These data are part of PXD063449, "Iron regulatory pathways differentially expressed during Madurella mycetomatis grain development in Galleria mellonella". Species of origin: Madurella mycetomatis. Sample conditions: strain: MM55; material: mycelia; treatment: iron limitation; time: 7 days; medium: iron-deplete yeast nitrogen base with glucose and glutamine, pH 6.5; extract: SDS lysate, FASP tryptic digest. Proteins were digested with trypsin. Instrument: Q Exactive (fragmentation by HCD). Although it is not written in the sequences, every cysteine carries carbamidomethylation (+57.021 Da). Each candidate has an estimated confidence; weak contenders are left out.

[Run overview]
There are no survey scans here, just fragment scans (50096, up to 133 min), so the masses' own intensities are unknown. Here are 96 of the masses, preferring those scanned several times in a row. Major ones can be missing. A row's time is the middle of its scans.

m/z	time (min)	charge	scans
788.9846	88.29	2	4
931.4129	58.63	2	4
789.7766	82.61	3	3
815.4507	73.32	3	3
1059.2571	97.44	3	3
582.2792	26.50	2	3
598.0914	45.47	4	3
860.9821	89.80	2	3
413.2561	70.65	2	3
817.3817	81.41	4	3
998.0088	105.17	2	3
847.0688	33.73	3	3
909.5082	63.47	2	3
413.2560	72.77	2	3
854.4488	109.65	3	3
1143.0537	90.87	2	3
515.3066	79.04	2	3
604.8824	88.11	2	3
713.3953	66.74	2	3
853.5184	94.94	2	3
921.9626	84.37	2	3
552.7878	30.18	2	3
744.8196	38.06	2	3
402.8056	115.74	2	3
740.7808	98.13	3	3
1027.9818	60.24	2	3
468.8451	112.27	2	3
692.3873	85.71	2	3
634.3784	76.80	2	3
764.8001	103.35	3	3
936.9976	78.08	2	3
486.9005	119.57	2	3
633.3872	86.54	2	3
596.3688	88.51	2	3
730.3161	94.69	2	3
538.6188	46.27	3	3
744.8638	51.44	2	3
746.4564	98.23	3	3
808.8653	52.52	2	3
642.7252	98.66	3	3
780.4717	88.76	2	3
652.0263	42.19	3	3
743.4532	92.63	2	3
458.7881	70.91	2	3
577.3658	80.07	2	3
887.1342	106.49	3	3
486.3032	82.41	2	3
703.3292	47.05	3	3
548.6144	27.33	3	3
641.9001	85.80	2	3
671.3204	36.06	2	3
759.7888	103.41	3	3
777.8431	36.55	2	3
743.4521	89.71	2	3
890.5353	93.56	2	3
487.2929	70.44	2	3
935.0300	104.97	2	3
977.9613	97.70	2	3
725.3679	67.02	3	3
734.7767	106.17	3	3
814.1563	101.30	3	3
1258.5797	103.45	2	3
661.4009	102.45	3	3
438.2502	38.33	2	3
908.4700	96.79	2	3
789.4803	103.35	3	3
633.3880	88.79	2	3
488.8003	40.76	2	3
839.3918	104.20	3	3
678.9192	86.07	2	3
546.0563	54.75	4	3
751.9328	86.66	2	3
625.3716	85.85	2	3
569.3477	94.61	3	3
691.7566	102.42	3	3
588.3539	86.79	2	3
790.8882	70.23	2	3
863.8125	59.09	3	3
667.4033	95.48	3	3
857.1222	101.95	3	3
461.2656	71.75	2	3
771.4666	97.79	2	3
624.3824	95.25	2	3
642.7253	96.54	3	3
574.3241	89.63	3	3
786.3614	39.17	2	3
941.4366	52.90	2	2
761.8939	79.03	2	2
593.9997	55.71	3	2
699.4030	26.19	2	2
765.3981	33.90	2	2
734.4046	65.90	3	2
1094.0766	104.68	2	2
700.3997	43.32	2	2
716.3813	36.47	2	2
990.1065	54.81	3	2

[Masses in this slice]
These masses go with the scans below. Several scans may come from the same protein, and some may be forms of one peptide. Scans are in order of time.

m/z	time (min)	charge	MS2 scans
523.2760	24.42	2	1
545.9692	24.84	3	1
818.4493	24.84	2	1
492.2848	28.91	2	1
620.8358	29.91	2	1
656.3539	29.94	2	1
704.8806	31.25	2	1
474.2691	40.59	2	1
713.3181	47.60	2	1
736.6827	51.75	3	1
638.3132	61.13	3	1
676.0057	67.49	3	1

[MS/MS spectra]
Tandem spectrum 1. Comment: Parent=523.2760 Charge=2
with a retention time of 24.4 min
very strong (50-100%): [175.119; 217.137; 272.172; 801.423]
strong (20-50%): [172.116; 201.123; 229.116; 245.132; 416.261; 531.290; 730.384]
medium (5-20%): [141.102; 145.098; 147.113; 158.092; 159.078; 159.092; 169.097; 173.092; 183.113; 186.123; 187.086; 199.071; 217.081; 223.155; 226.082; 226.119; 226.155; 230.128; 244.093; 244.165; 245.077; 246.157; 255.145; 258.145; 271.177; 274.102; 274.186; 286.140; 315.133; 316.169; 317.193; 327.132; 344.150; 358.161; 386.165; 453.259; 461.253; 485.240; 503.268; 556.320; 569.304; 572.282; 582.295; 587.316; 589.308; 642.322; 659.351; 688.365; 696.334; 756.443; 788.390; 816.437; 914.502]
Fragment annotation: y1 175.119, y2 246.157, y3 317.193, y4 416.261, y5 531.290, y6 659.351, y7 730.384, y8 801.423, y9 914.502, b2 245.132, b3 316.169, y1-17 158.092, y6-17 642.322, a2 217.137, int(QD) 244.093, int(DVA) 286.140, int(AQD) 315.133, int(AAQD) 386.165
Interpretation: MLAAQDVAAR
Match confidence: 0.99
Protein: 40S ribosomal protein S14 (MMYC01_208151, A0A175VV65)

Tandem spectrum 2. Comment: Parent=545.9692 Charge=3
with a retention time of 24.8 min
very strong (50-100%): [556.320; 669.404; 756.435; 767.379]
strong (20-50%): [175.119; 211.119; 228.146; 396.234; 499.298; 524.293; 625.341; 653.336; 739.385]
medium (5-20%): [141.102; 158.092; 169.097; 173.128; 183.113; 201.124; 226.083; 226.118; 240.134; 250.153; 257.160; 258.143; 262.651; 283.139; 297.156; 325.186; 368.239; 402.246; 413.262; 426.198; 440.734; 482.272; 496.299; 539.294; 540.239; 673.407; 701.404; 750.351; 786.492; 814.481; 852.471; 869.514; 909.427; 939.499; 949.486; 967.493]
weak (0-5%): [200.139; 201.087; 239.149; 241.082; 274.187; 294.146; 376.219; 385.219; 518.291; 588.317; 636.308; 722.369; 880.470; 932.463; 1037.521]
Fragment annotation: y1 175.119, y2 274.187, y3 402.246, y4 499.298, y4^2 250.153, y5 556.320, y6 669.404, y7 756.435, y8 869.514, b2 228.146, b4 396.234, b5 524.293, b5^2 262.651, b6 653.336, b7 767.379, b8 880.470, b8^2 440.734, b9 967.493, y1-17 158.092, y2-17 257.160, y3-17 385.219, y4-17 482.272, y5-17 539.294, b2-17 211.119, b6-17 636.308, b7-17 750.351, b9-18 949.486, a4 368.239, a5 496.299, a6 625.341, a7 739.385, a8 852.471, a9 939.499, int(PA-28) 141.102, int(PA) 169.097, int(IS-28) 173.128, int(IS-18) 183.113, int(IS) 201.124, int(PQ) 226.118, int(SLG-18) 240.134, int(SLG) 258.143, int(GPQ) 283.139, int(PAQ) 297.156, int(PQV) 325.186, int(PAQE) 426.198, int(PAQEN) 540.239
Interpretation: ARPAQENISLGPQVR
Match confidence: 0.99
Protein: 40S ribosomal protein S14 (MMYC01_208151, A0A175VV65)

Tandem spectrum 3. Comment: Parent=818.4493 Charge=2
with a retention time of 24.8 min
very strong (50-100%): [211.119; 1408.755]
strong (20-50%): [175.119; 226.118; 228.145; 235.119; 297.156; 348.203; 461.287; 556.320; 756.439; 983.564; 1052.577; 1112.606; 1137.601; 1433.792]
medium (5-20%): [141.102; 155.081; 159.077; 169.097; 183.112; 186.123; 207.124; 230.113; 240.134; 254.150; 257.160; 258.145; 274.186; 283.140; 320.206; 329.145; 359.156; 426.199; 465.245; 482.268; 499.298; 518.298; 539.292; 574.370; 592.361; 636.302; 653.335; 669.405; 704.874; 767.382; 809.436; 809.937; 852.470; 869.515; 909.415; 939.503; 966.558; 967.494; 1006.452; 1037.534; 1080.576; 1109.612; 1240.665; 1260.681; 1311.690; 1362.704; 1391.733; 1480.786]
The same neutral mass as scan 2, in a different charge state and at about the same time. Recurring here: that scan's b9, y1, y2, y4, y5, y6, y7 and y8.
Fragment annotation: y1 175.119, y2 274.186, y4 499.298, y5 556.320, y6 669.405, y7 756.439, y8 869.515, y9 983.564, y10 1112.606, y11 1240.665, y12 1311.690, y13 1408.755, y13^2 704.874, b2 228.145, b6 653.335, b7 767.382, b9 967.494, b10 1080.576, b11 1137.601, b13 1362.704, y2-17 257.160, y4-17 482.268, y5-17 539.292, y13-17 1391.733, b2-17 211.119, a9 939.503, a10 1052.577, a11 1109.612, parent-18^2 809.436, parent-17^2 809.937, int(PA-28) 141.102, int(GP) 155.081, int(PA) 169.097, int(PQ) 226.118, int(SLG-18) 240.134, int(SLG) 258.145, int(GPQ) 283.140, int(PAQ) 297.156, int(AQE) 329.145, int(PAQE) 426.199
Interpretation: ARPAQENISLGPQVR
Match confidence: 0.99
Protein: 40S ribosomal protein S14 (MMYC01_208151, A0A175VV65)

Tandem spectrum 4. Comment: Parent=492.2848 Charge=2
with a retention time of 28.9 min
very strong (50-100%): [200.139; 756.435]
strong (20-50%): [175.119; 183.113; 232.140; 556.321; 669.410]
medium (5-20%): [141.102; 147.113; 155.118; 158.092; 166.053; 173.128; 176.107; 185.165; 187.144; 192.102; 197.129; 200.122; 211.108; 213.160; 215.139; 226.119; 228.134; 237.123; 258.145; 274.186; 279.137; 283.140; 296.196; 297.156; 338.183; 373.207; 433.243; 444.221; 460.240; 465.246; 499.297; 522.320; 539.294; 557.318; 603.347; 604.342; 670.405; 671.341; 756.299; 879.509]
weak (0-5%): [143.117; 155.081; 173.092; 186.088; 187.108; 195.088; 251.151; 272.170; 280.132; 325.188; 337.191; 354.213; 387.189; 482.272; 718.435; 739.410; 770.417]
Relative to scan 3, the neutral mass is about 652.33 Da lighter. Recurring here: scan 3's y1, y2, y4, y5, y6 and y7.
Fragment annotation: y1 175.119, y2 274.186, y4 499.297, y5 556.321, y6 669.410, y7 756.435, b2 228.134, y1-17 158.092, y4-17 482.272, y5-17 539.294, y7-17 739.410, b2-17 211.108, b3-18 297.156, a2 200.139, int(GP) 155.081, int(PQ) 226.119, int(SLG) 258.145, int(GPQ) 283.140, int(PQV) 325.188
Interpretation: NISLGPQVR
Match confidence: 0.99
Protein: 40S ribosomal protein S14 (MMYC01_208151, A0A175VV65)

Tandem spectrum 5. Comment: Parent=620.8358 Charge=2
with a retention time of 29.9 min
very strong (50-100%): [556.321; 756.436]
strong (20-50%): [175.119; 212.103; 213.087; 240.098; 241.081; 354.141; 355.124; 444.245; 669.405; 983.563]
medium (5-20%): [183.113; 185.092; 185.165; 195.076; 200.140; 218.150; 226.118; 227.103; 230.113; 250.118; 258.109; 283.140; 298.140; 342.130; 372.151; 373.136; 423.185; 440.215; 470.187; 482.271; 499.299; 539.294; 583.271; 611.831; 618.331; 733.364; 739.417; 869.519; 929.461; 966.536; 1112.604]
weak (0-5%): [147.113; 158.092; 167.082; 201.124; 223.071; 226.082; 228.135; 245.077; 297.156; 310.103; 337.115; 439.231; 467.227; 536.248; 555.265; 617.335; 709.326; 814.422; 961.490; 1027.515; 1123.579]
Against scan 4, the neutral mass is about 257.10 Da heavier. Shared peaks include that scan's y1, y4, y5, y6 and y7.
Fragment annotation: y1 175.119, y4 499.299, y5 556.321, y6 669.405, y7 756.436, y8 869.519, y9 983.563, y10 1112.604, b2 258.109, b3 372.151, y1-17 158.092, y4-17 482.271, y5-17 539.294, y7-17 739.417, y9-17 966.536, b2-18 240.098, b2-17 241.081, b3-18 354.141, b3-17 355.124, b4-18 467.227, a2 230.113, parent-18^2 611.831, int(IS-18) 183.113, int(NI-28) 200.140, int(IS) 201.124, int(PQ) 226.118, int(NI) 228.135, int(GPQ) 283.140
Interpretation: QENISLGPQVR
Match confidence: 0.99
Protein: 40S ribosomal protein S14 (MMYC01_208151, A0A175VV65)

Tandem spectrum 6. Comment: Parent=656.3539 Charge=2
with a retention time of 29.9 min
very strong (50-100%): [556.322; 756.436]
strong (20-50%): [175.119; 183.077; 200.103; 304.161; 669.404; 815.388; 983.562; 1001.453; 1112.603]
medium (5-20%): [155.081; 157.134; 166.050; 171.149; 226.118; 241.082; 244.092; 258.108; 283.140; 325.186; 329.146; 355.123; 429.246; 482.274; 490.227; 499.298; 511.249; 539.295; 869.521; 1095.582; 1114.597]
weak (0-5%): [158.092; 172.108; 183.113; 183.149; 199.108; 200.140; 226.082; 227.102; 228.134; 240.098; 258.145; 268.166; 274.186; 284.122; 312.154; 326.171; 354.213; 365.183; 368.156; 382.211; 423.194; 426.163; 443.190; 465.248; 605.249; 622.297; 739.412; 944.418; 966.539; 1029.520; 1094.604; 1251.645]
Compared with scan 5, this peptide measures about 71.04 Da heavier. The peaks in common include that scan's y1, y4, y5, y6, y7, y8, y9 and y10. Moved by the same mass: scan 5's b2 to 329.146 (b3 here), b3 to 443.190 (b4 here).
Fragment annotation: y1 175.119, y2 274.186, y4 499.298, y5 556.322, y6 669.404, y7 756.436, y8 869.521, y9 983.562, y10 1112.603, b2 200.103, b3 329.146, b4 443.190, y1-17 158.092, y4-17 482.274, y5-17 539.295, y7-17 739.412, y9-17 966.539, y10-18 1094.604, y10-17 1095.582, b2-17 183.077, b4-17 426.163, a2 172.108, int(GP) 155.081, int(NI-28) 200.140, int(EN-18) 226.082, int(PQ) 226.118, int(NI) 228.134, int(QE-18) 240.098, int(EN) 244.092, int(QE) 258.108, int(SLG) 258.145, int(LGP) 268.166, int(GPQ) 283.140, int(PQV) 325.186, int(GPQV) 382.211
Interpretation: AQENISLGPQVR
Match confidence: 0.99
Protein: 40S ribosomal protein S14 (MMYC01_208151, A0A175VV65)

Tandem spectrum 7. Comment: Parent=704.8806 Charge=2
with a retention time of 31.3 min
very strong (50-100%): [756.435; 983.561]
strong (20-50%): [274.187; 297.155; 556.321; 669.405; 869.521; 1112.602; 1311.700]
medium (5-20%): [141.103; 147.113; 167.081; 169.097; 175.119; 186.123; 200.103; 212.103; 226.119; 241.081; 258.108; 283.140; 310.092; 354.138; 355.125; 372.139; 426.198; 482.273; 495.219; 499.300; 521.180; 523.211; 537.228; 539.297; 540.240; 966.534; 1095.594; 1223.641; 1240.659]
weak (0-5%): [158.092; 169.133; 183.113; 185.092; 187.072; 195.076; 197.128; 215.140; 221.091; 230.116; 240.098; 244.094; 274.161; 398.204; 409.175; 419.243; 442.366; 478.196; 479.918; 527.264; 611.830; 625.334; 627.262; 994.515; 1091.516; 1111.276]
Against scan 6, the neutral mass is about 97.05 Da heavier. Recurring here: that scan's y2, y4, y5, y6, y7, y8, y9 and y10. Moved by the same mass: scan 6's b2 to 297.155 (b3 here), b3 to 426.198 (b4 here), b4 to 540.240 (b5 here).
Fragment annotation: y1 175.119, y2 274.187, y4 499.300, y5 556.321, y6 669.405, y7 756.435, y8 869.521, y9 983.561, y10 1112.602, y11 1240.659, y12 1311.700, b2 169.097, b3 297.155, b4 426.198, b5 540.240, y1-17 158.092, y4-17 482.273, y5-17 539.297, y9-17 966.534, y11-17 1223.641, y11-18^2 611.830, b4-17 409.175, b5-17 523.211, a2 141.103, a4 398.204, int(AQ) 200.103, int(PQ) 226.119, int(QE-28) 230.116, int(QE-18) 240.098, int(EN) 244.094, int(QE) 258.108, int(GPQ) 283.140
Interpretation: PAQENISLGPQVR
Match confidence: 0.99
Protein: 40S ribosomal protein S14 (MMYC01_208151, A0A175VV65)

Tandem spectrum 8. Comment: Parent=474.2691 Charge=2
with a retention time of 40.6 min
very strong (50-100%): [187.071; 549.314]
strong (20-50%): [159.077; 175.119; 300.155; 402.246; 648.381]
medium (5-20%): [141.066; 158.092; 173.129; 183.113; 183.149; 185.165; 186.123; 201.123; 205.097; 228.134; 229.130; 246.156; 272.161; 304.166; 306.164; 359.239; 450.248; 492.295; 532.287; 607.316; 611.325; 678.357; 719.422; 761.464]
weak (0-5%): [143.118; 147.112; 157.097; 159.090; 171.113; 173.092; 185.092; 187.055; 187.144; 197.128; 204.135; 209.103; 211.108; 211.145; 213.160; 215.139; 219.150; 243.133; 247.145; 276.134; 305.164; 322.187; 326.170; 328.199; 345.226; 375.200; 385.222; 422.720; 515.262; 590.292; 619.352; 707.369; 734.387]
Fragment annotation: y1 175.119, y2 246.156, y3 345.226, y4 402.246, y5 549.314, y6 648.381, y7 761.464, b2 187.071, b3 300.155, y1-17 158.092, y2-17 229.130, y3-17 328.199, y4-17 385.222, y5-17 532.287, a2 159.077, a3 272.161, int(VA-28) 143.118, int(GV) 157.097, int(VA) 171.113, int(LV-28) 185.165, int(FG) 205.097, int(LV) 213.160, int(EL-28) 215.139, int(VF-28) 219.150, int(GVA) 228.134, int(EL) 243.133, int(VF) 247.145, int(VFG) 304.166, int(FGVA) 375.200
Interpretation: GELVFGVAR
Match confidence: 0.99
Protein: 40S ribosomal protein S14 (MMYC01_208151, A0A175VV65)

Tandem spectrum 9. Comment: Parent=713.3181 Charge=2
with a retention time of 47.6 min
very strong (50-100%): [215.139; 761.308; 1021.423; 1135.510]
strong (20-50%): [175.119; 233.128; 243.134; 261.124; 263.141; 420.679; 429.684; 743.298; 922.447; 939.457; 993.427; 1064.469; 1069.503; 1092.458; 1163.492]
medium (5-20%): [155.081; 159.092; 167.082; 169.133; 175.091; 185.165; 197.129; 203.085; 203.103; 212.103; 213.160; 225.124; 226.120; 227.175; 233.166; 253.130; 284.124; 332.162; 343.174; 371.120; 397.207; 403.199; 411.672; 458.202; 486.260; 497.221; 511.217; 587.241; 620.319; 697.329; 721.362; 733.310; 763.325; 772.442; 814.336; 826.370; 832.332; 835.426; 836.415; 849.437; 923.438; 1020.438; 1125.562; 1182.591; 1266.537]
Fragment annotation: y2 263.141, b3 343.174, b4 458.202, b5 587.241, b7 761.308, b8^2 429.684, b9 1021.423, b9^2 511.217, b10 1092.458, b11 1163.492, b7-18 743.298, b8-18^2 420.679, a7 733.310, a9 993.427, a10 1064.469, a11 1135.510, int(PYA) 332.162, int(PYAA) 403.199
Interpretation: ADRDESSPYAAML
Match confidence: 0.99
Protein: 40S ribosomal protein S14 (MMYC01_208151, A0A175VV65)

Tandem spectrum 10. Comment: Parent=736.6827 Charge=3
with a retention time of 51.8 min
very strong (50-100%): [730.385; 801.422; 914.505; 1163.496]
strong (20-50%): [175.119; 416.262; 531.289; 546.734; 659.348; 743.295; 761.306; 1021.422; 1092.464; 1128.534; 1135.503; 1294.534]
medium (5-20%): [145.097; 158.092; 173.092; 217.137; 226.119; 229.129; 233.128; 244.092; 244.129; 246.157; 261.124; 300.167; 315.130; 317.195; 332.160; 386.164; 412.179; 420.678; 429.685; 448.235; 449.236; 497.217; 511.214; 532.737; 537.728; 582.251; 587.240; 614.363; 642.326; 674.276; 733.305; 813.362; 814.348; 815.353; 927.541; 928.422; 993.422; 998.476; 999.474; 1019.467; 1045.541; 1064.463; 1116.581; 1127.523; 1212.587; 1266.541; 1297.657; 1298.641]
Relative to scan 9, this peptide measures about 782.40 Da heavier. Recurring here: that scan's b5, b7, b8^2, b9, b9^2, b10 and b11. Shifted by that mass: that scan's y2 to 1045.541 (y10 here).
Fragment annotation: y1 175.119, y2 246.157, y3 317.195, y4 416.262, y5 531.289, y6 659.348, y7 730.385, y8 801.422, y9 914.505, y10 1045.541, y11 1116.581, b5 587.240, b6 674.276, b7 761.306, b8^2 429.685, b9 1021.422, b9^2 511.214, b10 1092.464, b10^2 546.734, b11 1163.496, b11^2 582.251, b12 1294.534, y1-17 158.092, y2-17 229.129, y3-17 300.167, y6-17 642.326, b7-18 743.295, b8-18^2 420.678, b10-18^2 537.728, a9 993.422, a10 1064.463, a11 1135.503, a12 1266.541, int(PY-28) 233.128, int(QD) 244.092, int(PY) 261.124, int(AQD) 315.130, int(PYA) 332.160, int(AAQD) 386.164
Interpretation: ADRDESSPYAAMLAAQDVAAR
Match confidence: 0.99
Protein: 40S ribosomal protein S14 (MMYC01_208151, A0A175VV65)

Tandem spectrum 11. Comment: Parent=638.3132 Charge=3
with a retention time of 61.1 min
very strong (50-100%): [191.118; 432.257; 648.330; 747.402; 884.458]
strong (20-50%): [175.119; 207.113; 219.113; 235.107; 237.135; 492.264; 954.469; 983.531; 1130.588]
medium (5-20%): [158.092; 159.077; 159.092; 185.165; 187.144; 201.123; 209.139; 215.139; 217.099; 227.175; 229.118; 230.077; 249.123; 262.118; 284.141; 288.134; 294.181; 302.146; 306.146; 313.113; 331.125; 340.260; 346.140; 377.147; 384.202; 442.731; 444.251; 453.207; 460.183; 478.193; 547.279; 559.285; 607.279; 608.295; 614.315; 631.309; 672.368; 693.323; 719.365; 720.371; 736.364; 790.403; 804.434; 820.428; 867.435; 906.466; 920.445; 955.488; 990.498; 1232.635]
Fragment annotation: y1 175.119, y4 432.257, y5 547.279, y6 648.330, y7 747.402, y8 884.458, y8^2 442.731, y9 983.531, y9^2 492.264, y10 1130.588, b2 219.113, b3 306.146, b4 453.207, y1-17 158.092, y3-17 302.146, y6-17 631.309, y8-17 867.435, b3-18 288.134, a2 191.118, int(AS) 159.077, int(VT) 201.123, int(SF-28) 207.113, int(VH-28) 209.139, int(SF-18) 217.099, int(DL) 229.118, int(ND) 230.077, int(SF) 235.107, int(VH) 237.135, int(TF) 249.123, int(FN) 262.118, int(NDT-18) 313.113, int(NDT) 331.125, int(FND) 377.147, int(FVH) 384.202, int(FNDT) 478.193
Interpretation: FASFNDTFVHVTDLSGR
Match confidence: 0.99
Protein: 40S ribosomal protein S14 (MMYC01_208151, A0A175VV65)

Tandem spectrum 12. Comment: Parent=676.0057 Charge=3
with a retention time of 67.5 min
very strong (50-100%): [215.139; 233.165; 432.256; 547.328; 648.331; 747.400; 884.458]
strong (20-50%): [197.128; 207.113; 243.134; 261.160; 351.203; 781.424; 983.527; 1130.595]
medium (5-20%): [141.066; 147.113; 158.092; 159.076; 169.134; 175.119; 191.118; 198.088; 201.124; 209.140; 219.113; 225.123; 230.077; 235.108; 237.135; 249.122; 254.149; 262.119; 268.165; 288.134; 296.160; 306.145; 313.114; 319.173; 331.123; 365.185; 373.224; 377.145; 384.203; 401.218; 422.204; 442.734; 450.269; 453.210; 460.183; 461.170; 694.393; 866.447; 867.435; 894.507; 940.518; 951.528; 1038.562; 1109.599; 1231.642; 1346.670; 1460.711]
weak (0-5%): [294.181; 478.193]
Relative to scan 11, this peptide measures about 113.08 Da heavier. Recurring here: scan 11's y1, y4, y6, y7, y8, y8^2, y9 and y10.
Fragment annotation: y1 175.119, y3 319.173, y4 432.256, y6 648.331, y7 747.400, y8 884.458, y8^2 442.734, y9 983.527, y10 1130.595, y11 1231.642, y12 1346.670, y13 1460.711, b2 261.160, y1-17 158.092, y8-18 866.447, y8-17 867.435, b4-18 401.218, a2 233.165, int(AS-18) 141.066, int(AS) 159.076, int(FA-28) 191.118, int(VT) 201.124, int(SF-28) 207.113, int(VH-28) 209.140, int(FA) 219.113, int(ND) 230.077, int(SF) 235.108, int(VH) 237.135, int(TF) 249.122, int(FN) 262.119, int(FAS-18) 288.134, int(FAS) 306.145, int(NDT-18) 313.114, int(NDT) 331.123, int(FND) 377.145, int(FVH) 384.203, int(FASF) 453.210, int(FNDT) 478.193
Interpretation: IFASFNDTFVHVTDLSGR
Match confidence: 0.99
Protein: 40S ribosomal protein S14 (MMYC01_208151, A0A175VV65)

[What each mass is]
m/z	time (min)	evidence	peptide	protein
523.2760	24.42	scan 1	MLAAQDVAAR	40S ribosomal protein S14 (A0A175VV65)
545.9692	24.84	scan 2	ARPAQENISLGPQVR	40S ribosomal protein S14 (A0A175VV65)
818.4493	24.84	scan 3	ARPAQENISLGPQVR	40S ribosomal protein S14 (A0A175VV65)
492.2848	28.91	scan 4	NISLGPQVR	40S ribosomal protein S14 (A0A175VV65)
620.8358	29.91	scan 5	QENISLGPQVR	40S ribosomal protein S14 (A0A175VV65)
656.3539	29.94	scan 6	AQENISLGPQVR	40S ribosomal protein S14 (A0A175VV65)
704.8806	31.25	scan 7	PAQENISLGPQVR	40S ribosomal protein S14 (A0A175VV65)
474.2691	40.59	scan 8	GELVFGVAR	40S ribosomal protein S14 (A0A175VV65)
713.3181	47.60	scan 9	ADRDESSPYAAML	40S ribosomal protein S14 (A0A175VV65)
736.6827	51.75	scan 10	ADRDESSPYAAMLAAQDVAAR	40S ribosomal protein S14 (A0A175VV65)
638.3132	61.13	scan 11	FASFNDTFVHVTDLSGR	40S ribosomal protein S14 (A0A175VV65)
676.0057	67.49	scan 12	IFASFNDTFVHVTDLSGR	40S ribosomal protein S14 (A0A175VV65)

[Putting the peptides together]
- Scans 1, 2, 3, 4, 5, 6, 7, 8, 9, 10, 11 and 12: 11 peptides of 40S ribosomal protein S14 (MMYC01_208151, A0A175VV65). These scans cover residues 7-21, 23-49 and 63-83 of its 150 residues.